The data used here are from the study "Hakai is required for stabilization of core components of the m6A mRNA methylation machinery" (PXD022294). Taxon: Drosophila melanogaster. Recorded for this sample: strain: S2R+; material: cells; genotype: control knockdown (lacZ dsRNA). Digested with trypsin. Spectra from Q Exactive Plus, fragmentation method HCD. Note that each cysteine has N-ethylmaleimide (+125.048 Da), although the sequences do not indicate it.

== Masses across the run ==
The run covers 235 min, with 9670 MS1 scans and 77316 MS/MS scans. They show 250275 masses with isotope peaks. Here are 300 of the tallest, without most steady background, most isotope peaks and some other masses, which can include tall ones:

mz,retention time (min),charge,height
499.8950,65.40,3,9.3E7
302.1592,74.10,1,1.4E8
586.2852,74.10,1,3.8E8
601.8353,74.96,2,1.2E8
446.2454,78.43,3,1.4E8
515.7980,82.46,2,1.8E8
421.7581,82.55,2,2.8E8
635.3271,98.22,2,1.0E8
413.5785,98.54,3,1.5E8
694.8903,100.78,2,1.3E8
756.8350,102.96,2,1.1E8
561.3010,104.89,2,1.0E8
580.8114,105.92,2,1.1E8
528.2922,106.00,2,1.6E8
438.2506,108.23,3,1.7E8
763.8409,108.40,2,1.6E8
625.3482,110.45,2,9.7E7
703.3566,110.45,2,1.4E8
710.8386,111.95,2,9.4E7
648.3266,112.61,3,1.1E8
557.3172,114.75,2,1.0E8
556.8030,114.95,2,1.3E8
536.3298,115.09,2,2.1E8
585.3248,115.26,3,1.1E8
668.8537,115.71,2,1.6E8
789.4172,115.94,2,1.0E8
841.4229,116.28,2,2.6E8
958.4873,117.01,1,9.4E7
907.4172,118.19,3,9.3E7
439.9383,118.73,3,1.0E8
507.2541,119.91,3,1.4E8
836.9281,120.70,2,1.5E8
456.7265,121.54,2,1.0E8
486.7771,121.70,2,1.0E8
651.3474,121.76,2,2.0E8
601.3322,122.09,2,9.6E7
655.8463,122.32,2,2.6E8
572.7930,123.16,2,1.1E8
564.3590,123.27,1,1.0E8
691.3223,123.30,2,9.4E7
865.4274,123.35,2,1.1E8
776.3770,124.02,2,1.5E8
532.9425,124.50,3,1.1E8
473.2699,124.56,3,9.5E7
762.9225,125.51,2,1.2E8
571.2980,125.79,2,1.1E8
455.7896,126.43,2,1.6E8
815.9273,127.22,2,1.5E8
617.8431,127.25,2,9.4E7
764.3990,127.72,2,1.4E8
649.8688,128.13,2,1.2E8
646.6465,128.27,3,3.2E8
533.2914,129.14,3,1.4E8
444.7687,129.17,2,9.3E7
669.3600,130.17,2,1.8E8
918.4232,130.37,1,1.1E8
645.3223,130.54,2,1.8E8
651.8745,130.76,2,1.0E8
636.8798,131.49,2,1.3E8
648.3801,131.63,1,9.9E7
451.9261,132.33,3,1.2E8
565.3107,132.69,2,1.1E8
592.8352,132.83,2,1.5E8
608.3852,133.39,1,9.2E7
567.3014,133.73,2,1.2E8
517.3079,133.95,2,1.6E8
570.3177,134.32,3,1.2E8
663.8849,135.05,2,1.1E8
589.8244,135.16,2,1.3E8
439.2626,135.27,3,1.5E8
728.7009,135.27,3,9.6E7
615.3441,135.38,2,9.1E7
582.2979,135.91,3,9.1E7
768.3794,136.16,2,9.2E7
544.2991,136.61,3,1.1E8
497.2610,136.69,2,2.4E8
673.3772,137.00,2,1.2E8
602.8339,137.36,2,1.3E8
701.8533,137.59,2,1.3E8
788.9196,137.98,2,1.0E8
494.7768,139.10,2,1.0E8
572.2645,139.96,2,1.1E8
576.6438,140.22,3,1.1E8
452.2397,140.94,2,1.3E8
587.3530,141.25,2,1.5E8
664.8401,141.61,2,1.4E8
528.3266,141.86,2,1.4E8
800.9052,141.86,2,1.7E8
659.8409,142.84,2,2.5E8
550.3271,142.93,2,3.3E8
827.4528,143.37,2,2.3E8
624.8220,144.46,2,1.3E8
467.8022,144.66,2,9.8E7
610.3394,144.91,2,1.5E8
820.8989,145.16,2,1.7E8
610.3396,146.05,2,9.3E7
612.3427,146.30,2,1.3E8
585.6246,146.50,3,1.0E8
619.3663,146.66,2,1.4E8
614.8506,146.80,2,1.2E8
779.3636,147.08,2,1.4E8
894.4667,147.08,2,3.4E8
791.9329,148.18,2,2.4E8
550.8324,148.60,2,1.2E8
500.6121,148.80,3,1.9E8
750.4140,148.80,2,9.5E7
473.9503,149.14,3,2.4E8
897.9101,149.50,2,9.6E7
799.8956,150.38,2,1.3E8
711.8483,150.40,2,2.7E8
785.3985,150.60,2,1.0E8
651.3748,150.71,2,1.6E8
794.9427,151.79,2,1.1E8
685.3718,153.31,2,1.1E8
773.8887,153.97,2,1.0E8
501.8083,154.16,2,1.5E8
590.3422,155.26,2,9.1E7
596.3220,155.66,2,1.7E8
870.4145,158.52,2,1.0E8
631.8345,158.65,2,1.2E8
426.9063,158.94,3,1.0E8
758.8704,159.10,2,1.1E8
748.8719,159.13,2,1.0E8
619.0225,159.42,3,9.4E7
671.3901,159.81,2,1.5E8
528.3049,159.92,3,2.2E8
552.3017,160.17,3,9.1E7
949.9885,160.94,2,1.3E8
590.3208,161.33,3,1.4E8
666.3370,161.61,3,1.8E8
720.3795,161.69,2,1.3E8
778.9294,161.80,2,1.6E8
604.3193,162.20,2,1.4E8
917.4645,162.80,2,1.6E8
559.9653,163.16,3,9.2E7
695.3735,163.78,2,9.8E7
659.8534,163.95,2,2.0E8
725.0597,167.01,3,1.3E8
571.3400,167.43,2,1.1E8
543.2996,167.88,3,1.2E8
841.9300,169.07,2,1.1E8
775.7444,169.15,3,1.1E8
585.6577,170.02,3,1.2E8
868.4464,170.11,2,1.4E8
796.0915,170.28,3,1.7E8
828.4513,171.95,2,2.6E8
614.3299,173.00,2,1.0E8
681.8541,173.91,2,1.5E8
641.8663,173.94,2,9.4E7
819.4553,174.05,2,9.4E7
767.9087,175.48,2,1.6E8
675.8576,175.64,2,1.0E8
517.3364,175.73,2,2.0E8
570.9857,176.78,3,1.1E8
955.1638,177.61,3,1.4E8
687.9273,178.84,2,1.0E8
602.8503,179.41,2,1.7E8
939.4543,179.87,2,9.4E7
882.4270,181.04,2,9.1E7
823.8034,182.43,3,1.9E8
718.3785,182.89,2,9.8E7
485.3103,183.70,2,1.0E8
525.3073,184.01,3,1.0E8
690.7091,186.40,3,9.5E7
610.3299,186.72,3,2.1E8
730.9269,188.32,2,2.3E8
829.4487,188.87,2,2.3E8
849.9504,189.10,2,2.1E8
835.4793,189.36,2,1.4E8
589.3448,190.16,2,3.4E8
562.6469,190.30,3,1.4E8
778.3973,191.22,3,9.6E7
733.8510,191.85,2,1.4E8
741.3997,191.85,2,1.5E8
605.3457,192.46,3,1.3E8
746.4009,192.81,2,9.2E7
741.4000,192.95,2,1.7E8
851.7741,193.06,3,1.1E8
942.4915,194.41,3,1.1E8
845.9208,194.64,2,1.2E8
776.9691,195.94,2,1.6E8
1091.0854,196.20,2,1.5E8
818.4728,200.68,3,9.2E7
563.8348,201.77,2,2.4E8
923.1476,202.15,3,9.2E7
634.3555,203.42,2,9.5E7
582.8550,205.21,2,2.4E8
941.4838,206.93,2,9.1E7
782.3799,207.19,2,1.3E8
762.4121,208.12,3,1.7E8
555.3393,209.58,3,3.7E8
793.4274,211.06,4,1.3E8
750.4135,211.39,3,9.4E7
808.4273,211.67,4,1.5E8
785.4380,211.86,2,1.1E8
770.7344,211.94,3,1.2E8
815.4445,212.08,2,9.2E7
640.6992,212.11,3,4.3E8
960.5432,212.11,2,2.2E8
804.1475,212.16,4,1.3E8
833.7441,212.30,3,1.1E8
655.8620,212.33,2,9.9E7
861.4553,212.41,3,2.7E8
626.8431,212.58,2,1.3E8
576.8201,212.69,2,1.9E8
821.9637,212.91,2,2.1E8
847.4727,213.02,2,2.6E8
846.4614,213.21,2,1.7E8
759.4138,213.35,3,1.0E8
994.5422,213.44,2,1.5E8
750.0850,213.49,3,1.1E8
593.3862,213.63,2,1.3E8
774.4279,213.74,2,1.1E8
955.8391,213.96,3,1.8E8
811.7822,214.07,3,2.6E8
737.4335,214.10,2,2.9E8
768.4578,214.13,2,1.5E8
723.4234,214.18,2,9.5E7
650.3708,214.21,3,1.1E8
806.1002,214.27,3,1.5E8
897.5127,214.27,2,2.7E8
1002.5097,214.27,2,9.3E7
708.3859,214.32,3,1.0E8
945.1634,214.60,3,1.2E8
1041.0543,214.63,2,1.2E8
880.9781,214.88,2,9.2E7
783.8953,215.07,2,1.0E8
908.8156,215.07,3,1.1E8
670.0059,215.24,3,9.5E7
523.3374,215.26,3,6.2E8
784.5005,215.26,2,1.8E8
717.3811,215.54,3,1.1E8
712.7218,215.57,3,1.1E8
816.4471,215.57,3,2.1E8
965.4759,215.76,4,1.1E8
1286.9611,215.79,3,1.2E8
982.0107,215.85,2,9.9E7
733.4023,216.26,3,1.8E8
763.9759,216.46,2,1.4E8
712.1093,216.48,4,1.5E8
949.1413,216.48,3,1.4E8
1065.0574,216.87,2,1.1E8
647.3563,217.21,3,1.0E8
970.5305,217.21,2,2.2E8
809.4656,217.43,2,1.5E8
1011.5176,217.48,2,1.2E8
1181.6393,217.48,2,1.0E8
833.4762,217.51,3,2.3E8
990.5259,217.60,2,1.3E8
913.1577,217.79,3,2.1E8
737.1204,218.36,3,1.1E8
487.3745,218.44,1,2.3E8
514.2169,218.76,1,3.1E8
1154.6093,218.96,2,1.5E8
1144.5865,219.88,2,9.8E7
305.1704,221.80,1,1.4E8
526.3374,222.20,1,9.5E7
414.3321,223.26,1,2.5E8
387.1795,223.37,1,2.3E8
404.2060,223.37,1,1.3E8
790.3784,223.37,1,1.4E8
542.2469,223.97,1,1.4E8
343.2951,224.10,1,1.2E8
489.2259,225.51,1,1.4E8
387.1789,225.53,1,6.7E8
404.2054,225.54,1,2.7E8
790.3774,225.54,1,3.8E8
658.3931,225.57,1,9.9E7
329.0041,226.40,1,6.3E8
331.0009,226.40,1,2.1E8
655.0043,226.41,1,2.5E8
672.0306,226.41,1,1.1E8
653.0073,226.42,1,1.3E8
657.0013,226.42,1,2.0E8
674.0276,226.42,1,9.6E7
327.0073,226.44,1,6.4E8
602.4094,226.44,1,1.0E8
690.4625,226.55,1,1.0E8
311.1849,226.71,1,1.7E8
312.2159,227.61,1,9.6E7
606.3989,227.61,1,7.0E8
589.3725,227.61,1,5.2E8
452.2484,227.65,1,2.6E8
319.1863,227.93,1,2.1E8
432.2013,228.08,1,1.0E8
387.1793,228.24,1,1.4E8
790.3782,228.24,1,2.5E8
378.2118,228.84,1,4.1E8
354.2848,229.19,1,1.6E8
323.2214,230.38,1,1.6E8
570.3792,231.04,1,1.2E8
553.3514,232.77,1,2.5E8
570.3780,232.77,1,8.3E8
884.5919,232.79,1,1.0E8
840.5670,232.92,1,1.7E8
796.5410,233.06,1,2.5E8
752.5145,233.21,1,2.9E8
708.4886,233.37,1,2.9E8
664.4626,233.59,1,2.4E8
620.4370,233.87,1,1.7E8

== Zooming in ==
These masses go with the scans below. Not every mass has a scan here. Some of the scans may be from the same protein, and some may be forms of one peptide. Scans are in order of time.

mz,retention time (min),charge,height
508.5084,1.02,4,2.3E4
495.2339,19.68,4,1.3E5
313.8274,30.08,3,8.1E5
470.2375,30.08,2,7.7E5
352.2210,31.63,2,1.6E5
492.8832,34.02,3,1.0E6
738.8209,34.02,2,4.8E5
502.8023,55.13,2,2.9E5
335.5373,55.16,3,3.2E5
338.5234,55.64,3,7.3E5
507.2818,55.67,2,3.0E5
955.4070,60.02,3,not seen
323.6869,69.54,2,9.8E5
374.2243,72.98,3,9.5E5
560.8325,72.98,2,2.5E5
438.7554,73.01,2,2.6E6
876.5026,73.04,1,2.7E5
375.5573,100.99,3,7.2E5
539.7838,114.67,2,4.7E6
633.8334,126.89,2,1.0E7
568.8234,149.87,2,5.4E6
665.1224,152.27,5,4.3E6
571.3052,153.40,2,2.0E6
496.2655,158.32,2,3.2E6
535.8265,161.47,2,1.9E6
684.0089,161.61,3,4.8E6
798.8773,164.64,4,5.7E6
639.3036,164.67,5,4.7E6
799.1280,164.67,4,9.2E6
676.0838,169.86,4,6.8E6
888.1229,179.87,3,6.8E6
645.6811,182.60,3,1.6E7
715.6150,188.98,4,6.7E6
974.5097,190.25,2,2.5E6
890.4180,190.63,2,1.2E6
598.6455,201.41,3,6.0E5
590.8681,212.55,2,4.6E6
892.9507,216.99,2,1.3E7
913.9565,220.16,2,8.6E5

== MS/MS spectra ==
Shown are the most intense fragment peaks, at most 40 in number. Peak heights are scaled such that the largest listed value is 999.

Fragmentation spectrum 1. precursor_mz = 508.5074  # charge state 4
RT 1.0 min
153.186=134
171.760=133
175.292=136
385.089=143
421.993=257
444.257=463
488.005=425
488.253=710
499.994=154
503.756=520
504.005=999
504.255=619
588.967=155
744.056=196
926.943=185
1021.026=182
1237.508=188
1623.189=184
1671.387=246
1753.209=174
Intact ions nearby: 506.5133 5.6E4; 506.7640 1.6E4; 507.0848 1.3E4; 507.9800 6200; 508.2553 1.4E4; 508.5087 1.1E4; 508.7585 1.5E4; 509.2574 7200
Candidates: no peptide assigned

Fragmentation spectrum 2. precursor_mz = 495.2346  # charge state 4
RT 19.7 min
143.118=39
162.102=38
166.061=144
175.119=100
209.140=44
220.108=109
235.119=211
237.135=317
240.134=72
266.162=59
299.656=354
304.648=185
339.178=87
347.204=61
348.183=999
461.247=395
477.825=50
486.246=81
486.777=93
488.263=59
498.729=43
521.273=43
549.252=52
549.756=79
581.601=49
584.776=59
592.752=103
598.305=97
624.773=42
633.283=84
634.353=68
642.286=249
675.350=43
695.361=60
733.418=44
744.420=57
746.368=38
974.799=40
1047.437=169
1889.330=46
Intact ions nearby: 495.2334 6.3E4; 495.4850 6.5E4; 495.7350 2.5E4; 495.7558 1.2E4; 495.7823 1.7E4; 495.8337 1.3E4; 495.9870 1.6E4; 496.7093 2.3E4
Candidates: {"VHHKYSETDADPHNATR": "99%"}
Source protein: Fatty acid desaturase (Desat1, Q9U972)
Ion assignments: 175.119 -> y1 +R, 347.204 -> y3 +AT, 461.247 -> y4 +N, 598.305 -> y5 +H, 299.656 -> y5^2+, 695.361 -> y6 +P, 348.183 -> y6^2+, 498.729 -> y9^2+ +DAD, 237.135 -> b2 +VH, 549.252 -> b9^2+, 584.776 -> b10^2+ +A, 642.286 -> b11^2+ +D, 339.178 -> y6-H2O^2+, 633.283 -> b11-H2O^2+, 209.140 -> a2, 235.119 -> int PH, 266.162 -> int HK

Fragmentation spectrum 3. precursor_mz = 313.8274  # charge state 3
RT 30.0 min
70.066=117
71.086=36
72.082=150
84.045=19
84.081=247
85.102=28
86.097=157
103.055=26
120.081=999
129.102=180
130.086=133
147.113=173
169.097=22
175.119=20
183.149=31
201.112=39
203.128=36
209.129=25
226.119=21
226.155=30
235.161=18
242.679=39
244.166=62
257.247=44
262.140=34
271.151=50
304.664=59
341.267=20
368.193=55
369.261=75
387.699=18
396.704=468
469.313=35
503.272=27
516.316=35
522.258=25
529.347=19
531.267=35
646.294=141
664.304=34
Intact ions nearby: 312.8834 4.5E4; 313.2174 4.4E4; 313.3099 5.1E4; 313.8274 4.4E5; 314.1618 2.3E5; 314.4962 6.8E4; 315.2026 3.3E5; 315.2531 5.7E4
Candidates: {"FGGRPYDK": "99%"}
Source protein: Fatty acid desaturase (Desat1, Q9U972)
Ion assignments: 147.113 -> y1 +K, 262.140 -> y2 +D, 522.258 -> y4 +PY, 368.193 -> y6^2+ +GR, 396.704 -> y7^2+ +G, 129.102 -> y1-H2O, 130.086 -> y1-NH3, 387.699 -> y7-H2O^2+, 271.151 -> int GGR, 70.066 -> P immonium, 84.081 -> K-NH3 immonium, 120.081 -> F immonium

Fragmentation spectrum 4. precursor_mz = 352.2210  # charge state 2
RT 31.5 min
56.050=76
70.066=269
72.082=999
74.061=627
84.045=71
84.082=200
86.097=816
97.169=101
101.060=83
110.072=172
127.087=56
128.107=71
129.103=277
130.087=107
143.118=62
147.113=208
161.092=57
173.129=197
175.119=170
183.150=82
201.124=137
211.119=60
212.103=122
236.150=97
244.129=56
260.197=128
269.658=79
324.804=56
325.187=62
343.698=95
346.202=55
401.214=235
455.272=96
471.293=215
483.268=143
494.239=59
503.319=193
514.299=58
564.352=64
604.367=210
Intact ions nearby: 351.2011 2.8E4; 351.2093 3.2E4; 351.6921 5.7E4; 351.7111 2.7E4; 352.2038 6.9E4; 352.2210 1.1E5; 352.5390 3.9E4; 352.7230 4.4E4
Candidates: {"VTGSVIK": "90%"}
Source protein: IGF-II mRNA-binding protein, isoform L (Imp, M9NF14)
Ion assignments: 147.113 -> y1 +K, 260.197 -> y2 +I, 503.319 -> y5 +GSV, 604.367 -> y6 +T, 201.124 -> b2 +VT, 129.103 -> y1-H2O, 130.087 -> y1-NH3, 173.129 -> a2, 244.129 -> int GSV, 72.082 -> V immonium, 74.061 -> T immonium, 84.082 -> K-NH3 immonium, 86.097 -> L/I immonium

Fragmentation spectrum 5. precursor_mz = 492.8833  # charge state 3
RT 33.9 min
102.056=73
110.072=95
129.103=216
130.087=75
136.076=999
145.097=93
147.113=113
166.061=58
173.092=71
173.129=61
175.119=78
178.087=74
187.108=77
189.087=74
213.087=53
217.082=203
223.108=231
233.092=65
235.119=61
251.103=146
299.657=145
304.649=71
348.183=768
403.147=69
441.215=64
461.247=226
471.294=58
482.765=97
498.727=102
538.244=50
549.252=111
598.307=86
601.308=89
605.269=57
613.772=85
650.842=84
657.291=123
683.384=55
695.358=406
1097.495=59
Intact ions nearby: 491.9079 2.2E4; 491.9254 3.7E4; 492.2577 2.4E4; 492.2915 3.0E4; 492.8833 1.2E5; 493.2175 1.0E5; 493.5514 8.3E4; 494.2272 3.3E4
Against scan 2, the neutral mass is about 501.28 Da lighter. Recurring here: scan 2's y1, y4, y5, y5^2+, y6, y6^2+ and y9^2+.
Candidates: {"YSETDADPHNATR": "99%"}
Source protein: Fatty acid desaturase (Desat1, Q9U972)
Ion assignments: 175.119 -> y1 +R, 461.247 -> y4 +NAT, 598.307 -> y5 +H, 299.657 -> y5^2+, 695.358 -> y6 +P, 348.183 -> y6^2+, 441.215 -> y8^2+ +AD, 498.727 -> y9^2+ +D, 1097.495 -> y10 +T, 549.252 -> y10^2+, 613.772 -> y11^2+ +E, 657.291 -> y12^2+ +S, 251.103 -> b2 +YS, 233.092 -> b2-H2O, 223.108 -> a2, 145.097 -> int AT-CO, 173.092 -> int AT, 189.087 -> int SE-CO, 213.087 -> int DP, 217.082 -> int SE, 235.119 -> int PH, 403.147 -> int TDAD, 102.056 -> E immonium, 110.072 -> H immonium, 136.076 -> Y immonium

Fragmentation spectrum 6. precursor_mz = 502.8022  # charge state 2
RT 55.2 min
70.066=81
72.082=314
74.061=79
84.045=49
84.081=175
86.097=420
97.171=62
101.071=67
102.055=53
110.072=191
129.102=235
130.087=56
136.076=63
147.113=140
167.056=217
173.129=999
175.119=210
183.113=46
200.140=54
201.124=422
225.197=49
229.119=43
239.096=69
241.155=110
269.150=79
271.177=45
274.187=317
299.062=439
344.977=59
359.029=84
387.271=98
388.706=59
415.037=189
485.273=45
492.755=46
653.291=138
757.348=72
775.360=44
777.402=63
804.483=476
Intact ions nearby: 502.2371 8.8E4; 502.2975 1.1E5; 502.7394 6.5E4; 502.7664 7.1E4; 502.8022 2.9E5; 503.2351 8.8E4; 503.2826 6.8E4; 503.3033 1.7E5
Candidates: {"TVSTDIIKK": "90%"}
Source protein: Fatty acid desaturase (Desat1, Q9U972)
Ion assignments: 147.113 -> y1 +K, 804.483 -> y7, 201.124 -> b2 +TV, 129.102 -> y1-H2O, 130.087 -> y1-NH3, 183.113 -> b2-H2O, 74.061 -> a1, 173.129 -> a2, 229.119 -> int DI, 72.082 -> V immonium, 84.081 -> K-NH3 immonium, 86.097 -> L/I immonium

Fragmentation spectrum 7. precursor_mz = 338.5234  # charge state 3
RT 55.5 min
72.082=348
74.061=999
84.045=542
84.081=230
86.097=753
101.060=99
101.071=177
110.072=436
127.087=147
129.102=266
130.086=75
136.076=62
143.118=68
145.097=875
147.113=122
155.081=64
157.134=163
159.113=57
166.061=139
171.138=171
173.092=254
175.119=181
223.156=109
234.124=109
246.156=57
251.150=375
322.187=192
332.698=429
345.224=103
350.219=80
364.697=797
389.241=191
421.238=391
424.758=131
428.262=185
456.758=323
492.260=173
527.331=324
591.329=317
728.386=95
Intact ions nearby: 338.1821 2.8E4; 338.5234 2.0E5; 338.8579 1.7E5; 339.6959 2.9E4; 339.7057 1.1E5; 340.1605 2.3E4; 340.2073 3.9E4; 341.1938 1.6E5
Candidates: {"TALHVM[Oxidation]VAR": "99%"}
Source protein: phospholipase A2 (iPLA2-VIA, Q7KUD4)
Ion assignments: 175.119 -> y1 +R, 246.156 -> y2 +A, 345.224 -> y3 +V, 492.260 -> y4 +M[Oxidation], 591.329 -> y5 +V, 728.386 -> y6 +H, 364.697 -> y6^2+, 421.238 -> y7^2+ +L, 456.758 -> y8^2+ +A, 173.092 -> b2 +TA, 428.262 -> y4-CH4SO, 527.331 -> y5-CH4SO, 332.698 -> y6-CH4SO^2+, 389.241 -> y7-CH4SO^2+, 424.758 -> y8-CH4SO^2+, 155.081 -> b2-H2O, 74.061 -> a1, 145.097 -> a2, 223.156 -> int LH-CO, 251.150 -> int LH, 322.187 -> int ALH, 350.219 -> int LHV, 72.082 -> V immonium, 86.097 -> L/I immonium, 110.072 -> H immonium

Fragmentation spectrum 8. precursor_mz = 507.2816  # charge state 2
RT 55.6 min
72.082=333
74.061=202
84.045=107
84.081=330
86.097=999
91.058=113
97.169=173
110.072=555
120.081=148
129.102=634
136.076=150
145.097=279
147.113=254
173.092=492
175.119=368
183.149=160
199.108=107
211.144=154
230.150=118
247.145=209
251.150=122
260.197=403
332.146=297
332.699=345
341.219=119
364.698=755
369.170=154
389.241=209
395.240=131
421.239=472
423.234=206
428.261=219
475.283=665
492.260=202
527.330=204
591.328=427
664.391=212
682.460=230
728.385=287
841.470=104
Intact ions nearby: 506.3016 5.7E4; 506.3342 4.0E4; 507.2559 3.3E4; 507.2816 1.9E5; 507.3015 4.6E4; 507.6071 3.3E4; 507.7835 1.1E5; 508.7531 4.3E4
The same neutral mass as scan 7, at another charge and at about the same time. Recurring here: scan 7's b2, y1, y4, y5, y6, y6^2+ and y7^2+.
Candidates: {"TALHVM[Oxidation]VAR": "99%"}
Source protein: phospholipase A2 (iPLA2-VIA, Q7KUD4)
Ion assignments: 175.119 -> y1 +R, 492.260 -> y4 +M[Oxidation]VA, 591.328 -> y5 +V, 728.385 -> y6 +H, 364.698 -> y6^2+, 841.470 -> y7 +L, 421.239 -> y7^2+, 173.092 -> b2 +TA, 423.234 -> b4 +LH, 428.261 -> y4-CH4SO, 527.330 -> y5-CH4SO, 664.391 -> y6-CH4SO, 332.699 -> y6-CH4SO^2+, 389.241 -> y7-CH4SO^2+, 74.061 -> a1, 145.097 -> a2, 395.240 -> a4, 475.283 -> precursor-CH4SO^2+, 251.150 -> int LH, 72.082 -> V immonium, 86.097 -> L/I immonium, 110.072 -> H immonium

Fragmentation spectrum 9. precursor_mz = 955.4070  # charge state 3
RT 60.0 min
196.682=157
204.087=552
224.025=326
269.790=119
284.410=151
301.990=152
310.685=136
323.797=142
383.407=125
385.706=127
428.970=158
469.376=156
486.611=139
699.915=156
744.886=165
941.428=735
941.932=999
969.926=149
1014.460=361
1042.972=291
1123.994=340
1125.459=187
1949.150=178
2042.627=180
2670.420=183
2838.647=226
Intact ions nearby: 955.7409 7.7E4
Candidates: no reliable match

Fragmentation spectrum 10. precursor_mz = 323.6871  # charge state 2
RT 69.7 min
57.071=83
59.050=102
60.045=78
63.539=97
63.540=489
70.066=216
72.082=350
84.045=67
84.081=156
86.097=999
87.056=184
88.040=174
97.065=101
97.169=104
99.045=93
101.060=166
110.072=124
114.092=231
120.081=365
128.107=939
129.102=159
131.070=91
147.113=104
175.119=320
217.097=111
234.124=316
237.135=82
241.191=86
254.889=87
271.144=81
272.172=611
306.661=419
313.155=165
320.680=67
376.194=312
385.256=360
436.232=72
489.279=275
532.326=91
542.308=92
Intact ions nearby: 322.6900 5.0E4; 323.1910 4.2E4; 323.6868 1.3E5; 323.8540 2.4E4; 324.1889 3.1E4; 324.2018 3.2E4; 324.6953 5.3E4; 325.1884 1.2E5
Candidates: unassigned

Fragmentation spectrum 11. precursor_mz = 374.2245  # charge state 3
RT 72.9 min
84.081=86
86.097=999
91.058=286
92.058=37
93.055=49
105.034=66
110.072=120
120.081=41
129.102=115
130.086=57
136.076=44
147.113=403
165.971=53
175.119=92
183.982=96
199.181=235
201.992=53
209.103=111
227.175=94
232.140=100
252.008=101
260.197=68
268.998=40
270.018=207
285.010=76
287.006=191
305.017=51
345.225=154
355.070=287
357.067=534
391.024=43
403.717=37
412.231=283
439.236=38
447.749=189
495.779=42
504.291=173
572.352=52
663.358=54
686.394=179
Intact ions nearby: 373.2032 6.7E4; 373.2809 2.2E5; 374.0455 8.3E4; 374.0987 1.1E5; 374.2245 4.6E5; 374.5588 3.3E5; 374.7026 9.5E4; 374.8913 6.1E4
Candidates: {"ILAHNNLIGR": "99%"}
Source protein: IGF-II mRNA-binding protein, isoform L (Imp, M9NF14)
Ion assignments: 175.119 -> y1 +R, 232.140 -> y2 +G, 345.225 -> y3 +I, 572.352 -> y5 +NL, 686.394 -> y6 +N, 412.231 -> y7^2+ +H, 447.749 -> y8^2+ +A, 504.291 -> y9^2+ +L, 227.175 -> b2 +IL, 663.358 -> b6, 403.717 -> y7-NH3^2+, 439.236 -> y8-NH3^2+, 495.779 -> y9-NH3^2+, 199.181 -> a2, 209.103 -> int AH, 86.097 -> L/I immonium, 110.072 -> H immonium

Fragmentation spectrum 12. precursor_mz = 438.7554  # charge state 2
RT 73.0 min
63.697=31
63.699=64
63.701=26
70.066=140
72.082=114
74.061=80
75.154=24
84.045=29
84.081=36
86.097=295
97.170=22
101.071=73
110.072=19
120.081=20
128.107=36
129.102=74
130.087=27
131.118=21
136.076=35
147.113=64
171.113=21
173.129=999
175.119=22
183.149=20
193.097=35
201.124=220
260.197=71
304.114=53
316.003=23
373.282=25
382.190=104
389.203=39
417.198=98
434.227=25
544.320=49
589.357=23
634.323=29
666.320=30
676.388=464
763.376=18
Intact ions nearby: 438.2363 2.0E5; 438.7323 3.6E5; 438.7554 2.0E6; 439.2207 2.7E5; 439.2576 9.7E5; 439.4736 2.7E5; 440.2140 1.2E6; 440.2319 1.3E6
Relative to scan 6, the neutral mass is about 128.09 Da lighter. The peaks in common include scan 6's b2 and y1. Moved by the same mass: scan 6's y7 to 676.388 (y6 here).
Candidates: {"TVSTDIIK": "99%"}
Source protein: Fatty acid desaturase (Desat1, Q9U972)
Ion assignments: 147.113 -> y1 +K, 260.197 -> y2 +I, 373.282 -> y3 +I, 589.357 -> y5 +TD, 676.388 -> y6 +S, 201.124 -> b2 +TV, 389.203 -> b4 +ST, 129.102 -> y1-H2O, 130.087 -> y1-NH3, 74.061 -> a1, 173.129 -> a2, 304.114 -> int STD, 417.198 -> int STDI, 72.082 -> V immonium, 84.081 -> K-NH3 immonium, 86.097 -> L/I immonium

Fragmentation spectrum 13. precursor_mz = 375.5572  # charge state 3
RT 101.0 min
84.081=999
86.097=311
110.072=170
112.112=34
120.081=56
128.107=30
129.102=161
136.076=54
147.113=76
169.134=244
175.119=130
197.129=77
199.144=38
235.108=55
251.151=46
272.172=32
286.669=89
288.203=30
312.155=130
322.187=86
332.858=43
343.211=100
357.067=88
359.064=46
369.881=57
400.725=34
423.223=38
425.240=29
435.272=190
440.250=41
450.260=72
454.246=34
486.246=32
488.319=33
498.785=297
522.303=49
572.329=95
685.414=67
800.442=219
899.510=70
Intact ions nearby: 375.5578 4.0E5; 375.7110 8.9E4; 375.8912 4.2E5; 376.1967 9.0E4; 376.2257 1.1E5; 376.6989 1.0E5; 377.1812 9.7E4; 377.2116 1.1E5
Candidates: {"KPVDLHLFR": "99%"}
Source protein: phospholipase A2 (iPLA2-VIA, Q7KUD4)
Ion assignments: 175.119 -> y1 +R, 322.187 -> y2 +F, 435.272 -> y3 +L, 572.329 -> y4 +H, 286.669 -> y4^2+, 685.414 -> y5 +L, 343.211 -> y5^2+, 800.442 -> y6 +D, 400.725 -> y6^2+, 899.510 -> y7 +V, 450.260 -> y7^2+, 498.785 -> y8^2+ +P, 332.858 -> y8^3+, 440.250 -> b4, 423.223 -> b4-NH3, 369.881 -> precursor-NH3^3+, 169.134 -> int PV-CO, 197.129 -> int PV, 251.151 -> int LH, 312.155 -> int PVD, 425.240 -> int PVDL, 84.081 -> K-NH3 immonium, 86.097 -> L/I immonium, 110.072 -> H immonium, 120.081 -> F immonium

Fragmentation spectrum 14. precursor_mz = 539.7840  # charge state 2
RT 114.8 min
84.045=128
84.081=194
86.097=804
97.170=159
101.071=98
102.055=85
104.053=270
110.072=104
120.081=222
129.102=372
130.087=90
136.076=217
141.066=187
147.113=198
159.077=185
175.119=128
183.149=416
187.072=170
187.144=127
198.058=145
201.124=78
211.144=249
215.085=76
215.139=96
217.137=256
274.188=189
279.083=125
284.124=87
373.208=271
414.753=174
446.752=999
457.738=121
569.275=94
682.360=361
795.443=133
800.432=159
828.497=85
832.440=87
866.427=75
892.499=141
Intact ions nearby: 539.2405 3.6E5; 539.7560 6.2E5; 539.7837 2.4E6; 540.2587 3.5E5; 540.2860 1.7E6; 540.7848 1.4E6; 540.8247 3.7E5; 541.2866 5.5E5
Candidates: {"ADPILM[Oxidation]FQK": "95%", "ADPLIM[Oxidation]FQK": "5%"}
Source protein: Fatty acid desaturase (Desat1, Q9U972)
Ion assignments (first sequence): 147.113 -> y1 +K, 569.275 -> y4 +M[Oxidation]FQ, 682.360 -> y5 +L, 795.443 -> y6 +I, 892.499 -> y7 +P, 446.752 -> y7^2+, 187.072 -> b2 +AD, 284.124 -> b3 +P, 129.102 -> y1-H2O, 130.087 -> y1-NH3, 828.497 -> y7-CH4SO, 414.753 -> y7-CH4SO^2+, 159.077 -> a2, 183.149 -> int PI-CO, 211.144 -> int PI, 84.045 -> Q-NH3 immonium, 84.081 -> K-NH3 immonium, 86.097 -> L/I immonium, 101.071 -> Q immonium, 104.053 -> M immonium, 120.081 -> F immonium

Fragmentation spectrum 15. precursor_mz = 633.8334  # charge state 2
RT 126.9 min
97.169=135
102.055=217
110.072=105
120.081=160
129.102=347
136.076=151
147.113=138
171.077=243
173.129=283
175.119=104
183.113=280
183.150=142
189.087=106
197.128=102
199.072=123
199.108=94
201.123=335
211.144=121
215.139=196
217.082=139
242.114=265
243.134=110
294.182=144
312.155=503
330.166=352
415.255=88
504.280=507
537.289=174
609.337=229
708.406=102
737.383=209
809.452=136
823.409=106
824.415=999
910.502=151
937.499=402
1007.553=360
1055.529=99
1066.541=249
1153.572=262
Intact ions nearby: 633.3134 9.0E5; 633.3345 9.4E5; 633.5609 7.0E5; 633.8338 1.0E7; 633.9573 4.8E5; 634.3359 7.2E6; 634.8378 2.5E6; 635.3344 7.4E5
Candidates: {"TSAPTTVSSFLR": "90%"}
Source protein: phospholipase A2 (iPLA2-VIA, Q7KUD4)
Ion assignments: 175.119 -> y1 +R, 609.337 -> y5, 708.406 -> y6 +V, 809.452 -> y7 +T, 910.502 -> y8 +T, 1007.553 -> y9 +P, 504.280 -> y9^2+, 189.087 -> b2 +TS, 171.077 -> b2-H2O, 242.114 -> b3-H2O, 120.081 -> F immonium

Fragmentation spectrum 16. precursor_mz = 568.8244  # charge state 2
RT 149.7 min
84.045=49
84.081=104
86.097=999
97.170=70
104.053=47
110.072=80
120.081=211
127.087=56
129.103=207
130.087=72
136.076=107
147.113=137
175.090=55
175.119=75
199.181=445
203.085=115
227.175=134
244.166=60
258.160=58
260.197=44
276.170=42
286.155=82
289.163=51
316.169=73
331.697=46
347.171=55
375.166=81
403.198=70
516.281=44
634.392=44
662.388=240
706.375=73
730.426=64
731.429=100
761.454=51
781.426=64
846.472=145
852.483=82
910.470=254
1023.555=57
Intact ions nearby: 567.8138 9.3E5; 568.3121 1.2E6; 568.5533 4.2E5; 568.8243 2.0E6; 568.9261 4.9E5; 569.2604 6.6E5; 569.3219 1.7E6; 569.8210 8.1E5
Candidates: {"IIEM[Oxidation]INFLK": "99%"}
Source protein: phospholipase A2 (iPLA2-VIA, Q7KUD4)
Ion assignments: 147.113 -> y1 +K, 260.197 -> y2 +L, 634.392 -> y5 +INF, 781.426 -> y6 +M[Oxidation], 910.470 -> y7 +E, 1023.555 -> y8 +I, 227.175 -> b2 +II, 129.103 -> y1-H2O, 130.087 -> y1-NH3, 846.472 -> y7-CH4SO, 199.181 -> a2, 84.045 -> E-H2O immonium, 84.081 -> K-NH3 immonium, 86.097 -> L/I immonium, 104.053 -> M immonium, 120.081 -> F immonium

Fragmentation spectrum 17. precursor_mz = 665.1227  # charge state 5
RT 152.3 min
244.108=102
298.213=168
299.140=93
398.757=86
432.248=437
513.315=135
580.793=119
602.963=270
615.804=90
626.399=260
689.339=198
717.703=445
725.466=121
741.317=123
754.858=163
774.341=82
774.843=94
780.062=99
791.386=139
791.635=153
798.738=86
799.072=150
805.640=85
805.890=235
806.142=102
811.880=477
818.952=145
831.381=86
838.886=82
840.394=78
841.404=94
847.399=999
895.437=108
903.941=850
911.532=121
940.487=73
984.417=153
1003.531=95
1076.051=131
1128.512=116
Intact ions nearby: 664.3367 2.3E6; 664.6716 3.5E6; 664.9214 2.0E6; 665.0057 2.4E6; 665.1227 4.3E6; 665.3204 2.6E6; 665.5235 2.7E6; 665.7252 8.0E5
Candidates: {"TGDGTHATWGWGDVDQPKEEIEDAVITHKK via the M+1 peak": "90%"}
Source protein: Fatty acid desaturase (Desat1, Q9U972)
Ion assignments: 513.315 -> y4, 626.399 -> y5 +I, 725.466 -> y6 +V, 398.757 -> y7^2+ +A, 911.532 -> y8 +D, 818.952 -> y14^2+, 940.487 -> y16^2+ +DQ, 1076.051 -> y19^2+ +GDV, 717.703 -> y19^3+, 798.738 -> y21^3+ +GW, 741.317 -> b8, 984.417 -> b10 +WG, 799.072 -> y21^3+ isotope

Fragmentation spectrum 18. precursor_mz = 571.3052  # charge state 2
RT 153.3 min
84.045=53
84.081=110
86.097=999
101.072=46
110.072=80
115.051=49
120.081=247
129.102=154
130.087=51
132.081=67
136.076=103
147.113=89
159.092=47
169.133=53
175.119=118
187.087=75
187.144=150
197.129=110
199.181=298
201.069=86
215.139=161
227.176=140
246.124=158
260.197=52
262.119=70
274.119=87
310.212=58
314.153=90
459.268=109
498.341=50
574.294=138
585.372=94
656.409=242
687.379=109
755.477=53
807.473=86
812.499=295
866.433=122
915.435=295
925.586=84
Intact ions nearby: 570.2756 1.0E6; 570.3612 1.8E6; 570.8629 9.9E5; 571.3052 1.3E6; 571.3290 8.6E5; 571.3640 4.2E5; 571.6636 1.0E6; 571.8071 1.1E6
Candidates: {"LLCLDGGGIR": "99%"}
Source protein: phospholipase A2 (iPLA2-VIA, Q7KUD4)
Ion assignments: 175.119 -> y1 +R, 459.268 -> y5, 574.294 -> y6 +D, 687.379 -> y7 +L, 915.435 -> y8 +C, 227.176 -> b2 +LL, 199.181 -> a2, 115.051 -> int GG, 86.097 -> L/I immonium
Another precursor seems to contribute: LTIGVASPILR/2 at m/z 570.36, with 215.139 -> b2, 498.341 -> y4, 585.372 -> y5, 656.409 -> y6, 755.477 -> y7, 812.499 -> y8, 925.586 -> y9

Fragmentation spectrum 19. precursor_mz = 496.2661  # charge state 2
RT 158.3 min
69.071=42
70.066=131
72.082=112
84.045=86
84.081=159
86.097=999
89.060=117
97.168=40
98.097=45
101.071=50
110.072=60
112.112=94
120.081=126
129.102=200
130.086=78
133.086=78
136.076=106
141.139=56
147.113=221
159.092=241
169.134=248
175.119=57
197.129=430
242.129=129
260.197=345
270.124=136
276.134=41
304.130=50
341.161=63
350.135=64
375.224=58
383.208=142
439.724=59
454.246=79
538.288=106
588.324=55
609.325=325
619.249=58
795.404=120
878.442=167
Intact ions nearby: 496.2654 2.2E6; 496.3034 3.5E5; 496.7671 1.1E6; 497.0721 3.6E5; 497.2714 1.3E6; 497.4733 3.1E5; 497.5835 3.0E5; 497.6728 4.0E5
Candidates: no peptide assigned

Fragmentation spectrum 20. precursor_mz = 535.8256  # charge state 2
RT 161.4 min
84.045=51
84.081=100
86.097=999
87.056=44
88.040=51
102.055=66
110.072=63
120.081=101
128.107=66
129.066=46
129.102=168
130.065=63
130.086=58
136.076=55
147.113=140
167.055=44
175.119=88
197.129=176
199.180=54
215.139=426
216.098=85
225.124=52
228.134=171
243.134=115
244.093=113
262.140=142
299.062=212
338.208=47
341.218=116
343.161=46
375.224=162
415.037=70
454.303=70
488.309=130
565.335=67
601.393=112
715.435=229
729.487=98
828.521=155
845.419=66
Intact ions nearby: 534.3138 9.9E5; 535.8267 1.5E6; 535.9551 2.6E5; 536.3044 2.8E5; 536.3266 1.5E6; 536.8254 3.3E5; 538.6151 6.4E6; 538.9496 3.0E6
Candidates: {"EIINLIIDK": "99%"}
Source protein: phospholipase A2 (iPLA2-VIA, Q7KUD4)
Ion assignments: 147.113 -> y1 +K, 262.140 -> y2 +D, 375.224 -> y3 +I, 488.309 -> y4 +I, 601.393 -> y5 +L, 715.435 -> y6 +N, 828.521 -> y7 +I, 243.134 -> b2 +EI, 129.102 -> y1-H2O, 130.086 -> y1-NH3, 225.124 -> b2-H2O, 338.208 -> b3-H2O, 565.335 -> b5-H2O, 102.055 -> a1, 215.139 -> a2, 228.134 -> int IN, 341.218 -> int IIN, 454.303 -> int IINL, 84.045 -> E-H2O immonium, 84.081 -> K-NH3 immonium, 86.097 -> L/I immonium, 87.056 -> N immonium, 88.040 -> D immonium

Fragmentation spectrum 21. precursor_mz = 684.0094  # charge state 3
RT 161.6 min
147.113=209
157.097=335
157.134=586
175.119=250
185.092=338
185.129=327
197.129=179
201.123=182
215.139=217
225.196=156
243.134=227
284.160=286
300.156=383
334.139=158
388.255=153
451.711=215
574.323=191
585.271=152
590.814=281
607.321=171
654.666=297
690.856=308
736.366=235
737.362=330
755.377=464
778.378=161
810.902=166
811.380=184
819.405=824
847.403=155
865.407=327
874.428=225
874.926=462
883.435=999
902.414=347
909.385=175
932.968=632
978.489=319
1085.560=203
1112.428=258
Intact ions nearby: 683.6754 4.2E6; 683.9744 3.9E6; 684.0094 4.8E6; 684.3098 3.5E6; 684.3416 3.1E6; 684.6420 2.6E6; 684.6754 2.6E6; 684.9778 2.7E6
Candidates: {"SPVQQEAEERFNAFLQR via the M+1 peak": "90%"}
Source protein: phospholipase A2 (iPLA2-VIA, Q7KUD4)
Ion assignments: 175.119 -> y1 +R, 590.814 -> y9^2+, 690.856 -> y11^2+ +AE, 755.377 -> y12^2+ +E, 819.405 -> y13^2+ +Q, 883.435 -> y14^2+ +Q, 932.968 -> y15^2+ +V, 654.666 -> y16^3+ +P, 185.092 -> b2 +SP, 284.160 -> b3 +V, 874.428 -> y14-H2O^2+, 874.926 -> y14-NH3^2+, 865.407 -> b15-NH3^2+, 157.097 -> a2, 197.129 -> int PV

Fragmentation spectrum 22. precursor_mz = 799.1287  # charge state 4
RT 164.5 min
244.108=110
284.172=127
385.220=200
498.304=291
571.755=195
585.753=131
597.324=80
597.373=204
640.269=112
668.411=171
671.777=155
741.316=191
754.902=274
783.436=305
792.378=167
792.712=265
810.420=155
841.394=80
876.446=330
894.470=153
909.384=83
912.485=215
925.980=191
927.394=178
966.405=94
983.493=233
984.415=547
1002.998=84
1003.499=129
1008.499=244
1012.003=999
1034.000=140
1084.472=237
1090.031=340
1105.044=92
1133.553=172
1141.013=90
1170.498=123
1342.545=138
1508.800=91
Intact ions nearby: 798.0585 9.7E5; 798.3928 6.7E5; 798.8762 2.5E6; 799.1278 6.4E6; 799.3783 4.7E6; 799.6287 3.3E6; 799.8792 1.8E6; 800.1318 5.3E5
Candidates: {"TGDGTHATWGWGDVDQPKEEIEDAVITHK via the M+1 peak": "99%"}
Source protein: Fatty acid desaturase (Desat1, Q9U972)
Ion assignments: 284.172 -> y2 +HK, 385.220 -> y3 +T, 498.304 -> y4 +I, 597.373 -> y5 +V, 668.411 -> y6 +A, 783.436 -> y7 +D, 912.485 -> y8 +E, 1508.800 -> y13, 754.902 -> y13^2+, 876.446 -> y15^2+ +DQ, 925.980 -> y16^2+ +V, 983.493 -> y17^2+ +D, 1012.003 -> y18^2+ +G, 1105.044 -> y19^2+ +W, 1133.553 -> y20^2+ +G, 640.269 -> b7, 741.316 -> b8 +T, 927.394 -> b9 +W, 984.415 -> b10 +G, 1170.498 -> b11 +W, 585.753 -> b11^2+, 1342.545 -> b13 +GD, 671.777 -> b13^2+, 1084.472 -> b20^2+, 1141.013 -> b21^2+ +I, 894.470 -> y8-H2O, 810.420 -> y14-NH3^2+, 1002.998 -> y18-H2O^2+, 1003.499 -> y18-NH3^2+, 909.384 -> b9-H2O, 966.405 -> b10-H2O, 244.108 -> int WG, 597.324 -> int PKEEI

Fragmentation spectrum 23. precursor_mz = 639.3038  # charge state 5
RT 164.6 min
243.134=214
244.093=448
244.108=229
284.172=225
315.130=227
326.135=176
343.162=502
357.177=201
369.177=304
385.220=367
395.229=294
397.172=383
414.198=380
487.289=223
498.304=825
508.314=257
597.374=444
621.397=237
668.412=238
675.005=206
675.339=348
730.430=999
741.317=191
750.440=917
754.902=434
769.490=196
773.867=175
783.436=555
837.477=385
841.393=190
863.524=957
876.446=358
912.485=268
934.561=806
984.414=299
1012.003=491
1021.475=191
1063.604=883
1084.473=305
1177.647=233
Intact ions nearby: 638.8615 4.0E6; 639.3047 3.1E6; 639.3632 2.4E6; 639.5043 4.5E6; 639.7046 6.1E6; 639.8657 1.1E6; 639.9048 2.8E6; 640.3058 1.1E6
Candidates: {"TGDGTHATWGWGDVDQPKEEIEDAVITHK": "90%"}
Source protein: Fatty acid desaturase (Desat1, Q9U972)
Ion assignments: 284.172 -> y2 +HK, 385.220 -> y3 +T, 498.304 -> y4 +I, 597.374 -> y5 +V, 668.412 -> y6 +A, 783.436 -> y7 +D, 912.485 -> y8 +E, 754.902 -> y13^2+, 876.446 -> y15^2+ +DQ, 1012.003 -> y18^2+ +GDV, 675.005 -> y18^3+, 741.317 -> b8, 984.414 -> b10 +WG, 1084.473 -> b20^2+, 343.162 -> int VDQ, 675.339 -> y18^3+ isotope

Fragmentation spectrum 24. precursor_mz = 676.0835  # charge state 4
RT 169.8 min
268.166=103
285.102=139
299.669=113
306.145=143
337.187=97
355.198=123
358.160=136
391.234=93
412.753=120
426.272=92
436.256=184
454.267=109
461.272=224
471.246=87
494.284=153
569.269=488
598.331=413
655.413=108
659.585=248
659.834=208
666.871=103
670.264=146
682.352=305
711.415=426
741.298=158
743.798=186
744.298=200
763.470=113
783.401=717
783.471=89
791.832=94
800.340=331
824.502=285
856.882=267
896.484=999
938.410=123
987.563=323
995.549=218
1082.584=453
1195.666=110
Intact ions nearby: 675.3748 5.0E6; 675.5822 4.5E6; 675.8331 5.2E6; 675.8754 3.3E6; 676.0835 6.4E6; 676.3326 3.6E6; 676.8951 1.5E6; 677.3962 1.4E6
Candidates: {"HM[Oxidation]VGNDASGNKDDEILYILHSVGAK via the M+2 peak": "85%"}
Source protein: phospholipase A2 (iPLA2-VIA, Q7KUD4)
Ion assignments: 461.272 -> y5, 598.331 -> y6 +H, 299.669 -> y6^2+, 711.415 -> y7 +L, 824.502 -> y8 +I, 412.753 -> y8^2+, 987.563 -> y9 +Y, 494.284 -> y9^2+, 285.102 -> b2 +HM[Oxidation], 670.264 -> b6, 741.298 -> b7 +A, 743.798 -> b14^2+, 800.340 -> b15^2+ +I, 856.882 -> b16^2+ +L, 938.410 -> b17^2+ +Y, 791.832 -> b15-NH3^2+, 659.585 -> precursor-CH4SO^4+, 358.160 -> int DEI, 471.246 -> int DEIL, 659.834 -> precursor-CH4SO^4+ isotope, 744.298 -> b14^2+ isotope

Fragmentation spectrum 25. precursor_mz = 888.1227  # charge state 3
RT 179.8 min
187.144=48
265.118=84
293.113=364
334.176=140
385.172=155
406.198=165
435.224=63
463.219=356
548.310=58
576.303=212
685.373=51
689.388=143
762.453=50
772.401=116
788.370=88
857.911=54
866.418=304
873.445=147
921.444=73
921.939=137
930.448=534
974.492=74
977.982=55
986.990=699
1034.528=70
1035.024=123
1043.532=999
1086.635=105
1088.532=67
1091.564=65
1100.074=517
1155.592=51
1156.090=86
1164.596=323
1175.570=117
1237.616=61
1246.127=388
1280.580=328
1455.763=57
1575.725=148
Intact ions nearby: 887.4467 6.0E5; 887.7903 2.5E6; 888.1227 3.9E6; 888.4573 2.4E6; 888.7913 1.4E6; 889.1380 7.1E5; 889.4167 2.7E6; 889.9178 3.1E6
Candidates: {"AVYEIILQRPTSDSNTTSFSLYR via the M+1 peak": "99%"}
Source protein: phospholipase A2 (iPLA2-VIA, Q7KUD4)
Ion assignments: 685.373 -> y5, 772.401 -> y6 +S, 873.445 -> y7 +T, 974.492 -> y8 +T, 1088.532 -> y9 +N, 1175.570 -> y10 +S, 1575.725 -> y14, 788.370 -> y14^2+, 866.418 -> y15^2+ +R, 930.448 -> y16^2+ +Q, 986.990 -> y17^2+ +L, 1043.532 -> y18^2+ +I, 1100.074 -> y19^2+ +I, 1164.596 -> y20^2+ +E, 1246.127 -> y21^2+ +Y, 334.176 -> b3 +AVY, 463.219 -> b4 +E, 576.303 -> b5 +I, 689.388 -> b6 +I, 1086.635 -> b9 +LQR, 857.911 -> y15-NH3^2+, 921.444 -> y16-H2O^2+, 921.939 -> y16-NH3^2+, 977.982 -> y17-H2O^2+, 1034.528 -> y18-H2O^2+, 1035.024 -> y18-NH3^2+, 1091.564 -> y19-NH3^2+, 1155.592 -> y20-H2O^2+, 1156.090 -> y20-NH3^2+, 1237.616 -> y21-NH3^2+, 435.224 -> a4, 548.310 -> a5, 265.118 -> int YE-CO, 293.113 -> int YE, 406.198 -> int YEI

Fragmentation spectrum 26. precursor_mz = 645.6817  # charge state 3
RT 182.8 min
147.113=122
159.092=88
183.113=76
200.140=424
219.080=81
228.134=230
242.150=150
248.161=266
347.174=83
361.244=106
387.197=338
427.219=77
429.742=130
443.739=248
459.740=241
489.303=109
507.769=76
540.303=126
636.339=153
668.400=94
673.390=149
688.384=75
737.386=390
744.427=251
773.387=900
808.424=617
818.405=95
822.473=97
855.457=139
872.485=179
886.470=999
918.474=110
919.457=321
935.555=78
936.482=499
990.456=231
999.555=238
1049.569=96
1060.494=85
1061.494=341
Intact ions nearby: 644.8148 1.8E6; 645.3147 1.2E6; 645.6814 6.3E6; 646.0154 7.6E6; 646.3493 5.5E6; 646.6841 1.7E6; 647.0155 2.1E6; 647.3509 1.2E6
Candidates: {"QIFTGGGLPKQYEQQIK": "55%"}
Source protein: Small ribosomal subunit protein mS29 (mRpS29, Q9W253), if the peptide is right
Ion assignments: 147.113 -> y1 +K, 808.424 -> y6, 936.482 -> y7 +Q, 242.150 -> b2 +QI, 999.555 -> b10, 918.474 -> y7-H2O, 919.457 -> y7-NH3, 459.740 -> y7-H2O^2+, 886.470 -> b16-NH3^2+, 228.134 -> int GGL

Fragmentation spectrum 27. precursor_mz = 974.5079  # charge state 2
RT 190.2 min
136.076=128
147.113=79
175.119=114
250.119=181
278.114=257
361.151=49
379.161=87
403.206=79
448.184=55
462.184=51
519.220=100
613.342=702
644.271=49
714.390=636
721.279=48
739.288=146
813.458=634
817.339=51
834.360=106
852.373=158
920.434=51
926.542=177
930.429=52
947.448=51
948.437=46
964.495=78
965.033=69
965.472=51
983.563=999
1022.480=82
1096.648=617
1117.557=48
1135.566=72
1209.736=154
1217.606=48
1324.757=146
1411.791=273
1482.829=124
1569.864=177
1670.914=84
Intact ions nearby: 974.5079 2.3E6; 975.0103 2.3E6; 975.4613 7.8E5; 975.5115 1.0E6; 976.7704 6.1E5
Candidates: {"NYTSASDILGIVTPINNR": "99%"}
Source protein: phospholipase A2 (iPLA2-VIA, Q7KUD4)
Ion assignments: 175.119 -> y1 +R, 403.206 -> y3 +NN, 613.342 -> y5 +PI, 714.390 -> y6 +T, 813.458 -> y7 +V, 926.542 -> y8 +I, 983.563 -> y9 +G, 1096.648 -> y10 +L, 1209.736 -> y11 +I, 1324.757 -> y12 +D, 1411.791 -> y13 +S, 1482.829 -> y14 +A, 1569.864 -> y15 +S, 1670.914 -> y16 +T, 278.114 -> b2 +NY, 379.161 -> b3 +T, 739.288 -> b7, 852.373 -> b8 +I, 1022.480 -> b10 +LG, 1135.566 -> b11 +I, 361.151 -> b3-H2O, 448.184 -> b4-H2O, 519.220 -> b5-H2O, 721.279 -> b7-H2O, 834.360 -> b8-H2O, 947.448 -> b9-H2O, 948.437 -> b9-NH3, 1117.557 -> b11-H2O, 1217.606 -> b12-NH3, 250.119 -> a2, 136.076 -> Y immonium

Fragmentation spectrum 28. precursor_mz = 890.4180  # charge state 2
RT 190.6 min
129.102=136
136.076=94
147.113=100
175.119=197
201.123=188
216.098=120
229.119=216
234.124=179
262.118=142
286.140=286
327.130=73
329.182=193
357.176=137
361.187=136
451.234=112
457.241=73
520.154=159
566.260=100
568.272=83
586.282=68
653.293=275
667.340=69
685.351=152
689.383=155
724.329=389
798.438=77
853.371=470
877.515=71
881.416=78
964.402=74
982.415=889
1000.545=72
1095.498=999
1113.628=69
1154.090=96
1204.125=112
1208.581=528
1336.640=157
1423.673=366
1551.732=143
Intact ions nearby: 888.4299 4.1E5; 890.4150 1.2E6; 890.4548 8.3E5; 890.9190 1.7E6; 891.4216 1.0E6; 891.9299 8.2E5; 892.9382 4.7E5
Candidates: {"[Gln->pyro-Glu]-QM[Oxidation]M[Oxidation]GGFLNAAANGILEK": "90%"}
Source protein: phospholipase A2 (iPLA2-VIA, Q7KUD4)
Ion assignments: 147.113 -> y1 +K, 1000.545 -> y10, 1113.628 -> y11 +L, 520.154 -> b5, 129.102 -> y1-H2O, 798.438 -> y8-NH3, 881.416 -> precursor-H2O^2+

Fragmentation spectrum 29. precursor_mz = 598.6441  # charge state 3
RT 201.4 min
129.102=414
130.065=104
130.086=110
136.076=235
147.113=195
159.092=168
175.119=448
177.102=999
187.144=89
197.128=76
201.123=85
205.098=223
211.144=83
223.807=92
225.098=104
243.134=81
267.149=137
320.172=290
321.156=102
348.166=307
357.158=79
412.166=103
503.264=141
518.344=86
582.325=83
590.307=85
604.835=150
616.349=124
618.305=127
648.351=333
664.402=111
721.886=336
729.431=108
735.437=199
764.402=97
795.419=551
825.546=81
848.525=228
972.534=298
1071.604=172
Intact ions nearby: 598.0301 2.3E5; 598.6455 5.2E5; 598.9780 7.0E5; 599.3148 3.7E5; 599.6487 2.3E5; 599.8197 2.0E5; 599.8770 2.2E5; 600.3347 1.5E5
Candidates: {"GFFFSHVGWLLCKK": "99%"}
Source protein: Fatty acid desaturase (Desat1, Q9U972)
Ion assignments: 147.113 -> y1 +K, 503.264 -> y3 +CK, 616.349 -> y4 +L, 729.431 -> y5 +L, 972.534 -> y7 +GW, 1071.604 -> y8 +V, 604.835 -> y9^2+ +H, 648.351 -> y10^2+ +S, 721.886 -> y11^2+ +F, 795.419 -> y12^2+ +F, 205.098 -> b2 +GF, 129.102 -> y1-H2O, 130.086 -> y1-NH3, 177.102 -> a2, 225.098 -> int SH, 357.158 -> int CK, 159.092 -> W immonium

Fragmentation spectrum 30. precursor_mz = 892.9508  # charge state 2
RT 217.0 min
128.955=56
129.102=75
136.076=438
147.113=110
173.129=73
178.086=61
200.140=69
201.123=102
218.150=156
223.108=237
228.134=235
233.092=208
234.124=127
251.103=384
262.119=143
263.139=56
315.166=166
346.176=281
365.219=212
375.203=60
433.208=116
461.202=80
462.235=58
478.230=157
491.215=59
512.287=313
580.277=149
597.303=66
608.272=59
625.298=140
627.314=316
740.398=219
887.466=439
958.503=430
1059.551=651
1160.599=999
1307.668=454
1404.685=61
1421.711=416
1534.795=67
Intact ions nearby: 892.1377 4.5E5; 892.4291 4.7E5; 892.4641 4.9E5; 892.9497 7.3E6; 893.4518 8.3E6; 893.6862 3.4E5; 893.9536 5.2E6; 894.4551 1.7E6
Candidates: {"YSLNFTTAFIDFFAK": "99%"}
Source protein: Fatty acid desaturase (Desat1, Q9U972)
Ion assignments: 147.113 -> y1 +K, 218.150 -> y2 +A, 365.219 -> y3 +F, 512.287 -> y4 +F, 627.314 -> y5 +D, 740.398 -> y6 +I, 887.466 -> y7 +F, 958.503 -> y8 +A, 1059.551 -> y9 +T, 1160.599 -> y10 +T, 1307.668 -> y11 +F, 1421.711 -> y12 +N, 1534.795 -> y13 +L, 251.103 -> b2 +YS, 478.230 -> b4 +LN, 625.298 -> b5 +F, 129.102 -> y1-H2O, 200.140 -> y2-H2O, 201.123 -> y2-NH3, 1404.685 -> y12-NH3, 233.092 -> b2-H2O, 346.176 -> b3-H2O, 461.202 -> b4-NH3, 608.272 -> b5-NH3, 223.108 -> a2, 597.303 -> a5, 228.134 -> int LN, 234.124 -> int NF-CO, 262.119 -> int NF, 315.166 -> int SLN, 375.203 -> int LNF, 462.235 -> int SLNF, 136.076 -> Y immonium

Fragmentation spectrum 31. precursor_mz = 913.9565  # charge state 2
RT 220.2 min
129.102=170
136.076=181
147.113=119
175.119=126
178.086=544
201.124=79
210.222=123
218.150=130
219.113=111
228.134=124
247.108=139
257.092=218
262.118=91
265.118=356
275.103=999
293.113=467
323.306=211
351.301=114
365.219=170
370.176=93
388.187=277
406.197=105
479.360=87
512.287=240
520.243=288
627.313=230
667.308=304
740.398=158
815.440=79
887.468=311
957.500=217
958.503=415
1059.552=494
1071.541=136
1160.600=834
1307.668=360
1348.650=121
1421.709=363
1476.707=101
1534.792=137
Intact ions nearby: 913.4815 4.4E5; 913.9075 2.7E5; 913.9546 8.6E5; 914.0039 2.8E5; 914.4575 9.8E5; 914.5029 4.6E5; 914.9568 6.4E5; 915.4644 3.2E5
Relative to scan 30, the neutral mass is about 42.01 Da heavier. Recurring here: scan 30's y6, y7, y8, y9, y10, y11, y12 and y13. Moved by the same mass: that scan's b2 to 293.113, b4 to 520.243, b5 to 667.308.
Candidates: {"[Acetyl]-YSLNFTTAFIDFFAK": "85%"}
Source protein: Fatty acid desaturase (Desat1, Q9U972)
Ion assignments: 147.113 -> y1 +K, 218.150 -> y2 +A, 365.219 -> y3 +F, 512.287 -> y4 +F, 627.313 -> y5 +D, 740.398 -> y6 +I, 887.468 -> y7 +F, 958.503 -> y8 +A, 1059.552 -> y9 +T, 1160.600 -> y10 +T, 1307.668 -> y11 +F, 1421.709 -> y12 +N, 1534.792 -> y13 +L, 293.113 -> b2 +[Acetyl]-YS, 406.197 -> b3 +L, 520.243 -> b4 +N, 667.308 -> b5 +F, 129.102 -> y1-H2O, 201.124 -> y2-NH3, 275.103 -> b2-H2O, 388.187 -> b3-H2O, 178.086 -> a1, 265.118 -> a2, 219.113 -> int AF, 228.134 -> int LN, 262.118 -> int NF, 136.076 -> Y immonium

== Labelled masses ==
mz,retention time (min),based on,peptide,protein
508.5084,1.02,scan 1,unknown,-
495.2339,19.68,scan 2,VHHKYSETDADPHNATR,Desat1
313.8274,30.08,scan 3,FGGRPYDK,Desat1
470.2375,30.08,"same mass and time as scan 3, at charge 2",FGGRPYDK,Desat1
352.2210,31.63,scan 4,VTGSVIK,Imp
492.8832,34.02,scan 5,YSETDADPHNATR,Desat1
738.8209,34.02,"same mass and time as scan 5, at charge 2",YSETDADPHNATR,Desat1
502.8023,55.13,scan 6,TVSTDIIKK,Desat1
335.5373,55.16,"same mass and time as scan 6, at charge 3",TVSTDIIKK,Desat1
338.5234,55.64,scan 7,TALHVM[Oxidation]VAR,iPLA2-VIA
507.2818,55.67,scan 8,TALHVM[Oxidation]VAR,iPLA2-VIA
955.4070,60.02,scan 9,unknown,-
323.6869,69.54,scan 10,unknown,-
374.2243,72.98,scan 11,ILAHNNLIGR,Imp
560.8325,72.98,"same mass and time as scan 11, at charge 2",ILAHNNLIGR,Imp
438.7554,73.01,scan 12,TVSTDIIK,Desat1
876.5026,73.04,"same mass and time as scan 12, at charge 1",TVSTDIIK,Desat1
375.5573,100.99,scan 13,KPVDLHLFR,iPLA2-VIA
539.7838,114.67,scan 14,ADPILM[Oxidation]FQK,Desat1
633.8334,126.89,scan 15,TSAPTTVSSFLR,iPLA2-VIA
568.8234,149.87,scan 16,IIEM[Oxidation]INFLK,iPLA2-VIA
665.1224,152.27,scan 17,TGDGTHATWGWGDVDQPKEEIEDAVITHKK via the M+1 peak,Desat1
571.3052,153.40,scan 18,LLCLDGGGIR,iPLA2-VIA
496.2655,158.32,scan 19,unknown,-
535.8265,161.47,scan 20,EIINLIIDK,iPLA2-VIA
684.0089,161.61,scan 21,SPVQQEAEERFNAFLQR via the M+1 peak,iPLA2-VIA
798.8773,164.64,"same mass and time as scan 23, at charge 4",TGDGTHATWGWGDVDQPKEEIEDAVITHK,Desat1
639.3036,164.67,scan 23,TGDGTHATWGWGDVDQPKEEIEDAVITHK,Desat1
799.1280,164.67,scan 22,TGDGTHATWGWGDVDQPKEEIEDAVITHK via the M+1 peak,Desat1
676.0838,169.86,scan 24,HM[Oxidation]VGNDASGNKDDEILYILHSVGAK via the M+2 peak,iPLA2-VIA
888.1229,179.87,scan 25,AVYEIILQRPTSDSNTTSFSLYR via the M+1 peak,iPLA2-VIA
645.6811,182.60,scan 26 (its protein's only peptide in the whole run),QIFTGGGLPKQYEQQIK (uncertain),"mRpS29, if the peptide is right (rests on one peptide)"
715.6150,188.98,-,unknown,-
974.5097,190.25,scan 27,NYTSASDILGIVTPINNR,iPLA2-VIA
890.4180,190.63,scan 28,[Gln->pyro-Glu]-QM[Oxidation]M[Oxidation]GGFLNAAANGILEK,iPLA2-VIA
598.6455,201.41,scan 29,GFFFSHVGWLLCKK,Desat1
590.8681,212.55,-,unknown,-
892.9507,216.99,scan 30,YSLNFTTAFIDFFAK,Desat1
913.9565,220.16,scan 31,[Acetyl]-YSLNFTTAFIDFFAK,Desat1

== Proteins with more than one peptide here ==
- Scans 2, 3, 5, 6, 12, 14, 17, 22, 23, 29, 30 and 31: 10 peptides of Fatty acid desaturase (Desat1, Q9U972). These scans cover residues 159-189, 207-215, 271-278, 316-330, 339-347 and 352-381 of its 383 residues.
- Scans 4 and 11: 2 peptides of IGF-II mRNA-binding protein, isoform L (Imp, M9NF14). These scans cover residues 234-243 and 482-488 of its 638 residues.
- Scans 7, 8, 13, 15, 16, 18, 20, 21, 24, 25, 27 and 28: 11 peptides of phospholipase A2 (iPLA2-VIA, Q7KUD4). These scans cover residues 63-102, 209-217, 268-279, 325-333, 394-418, 464-480, 563-572, 675-701 and 879-887 of its 887 residues.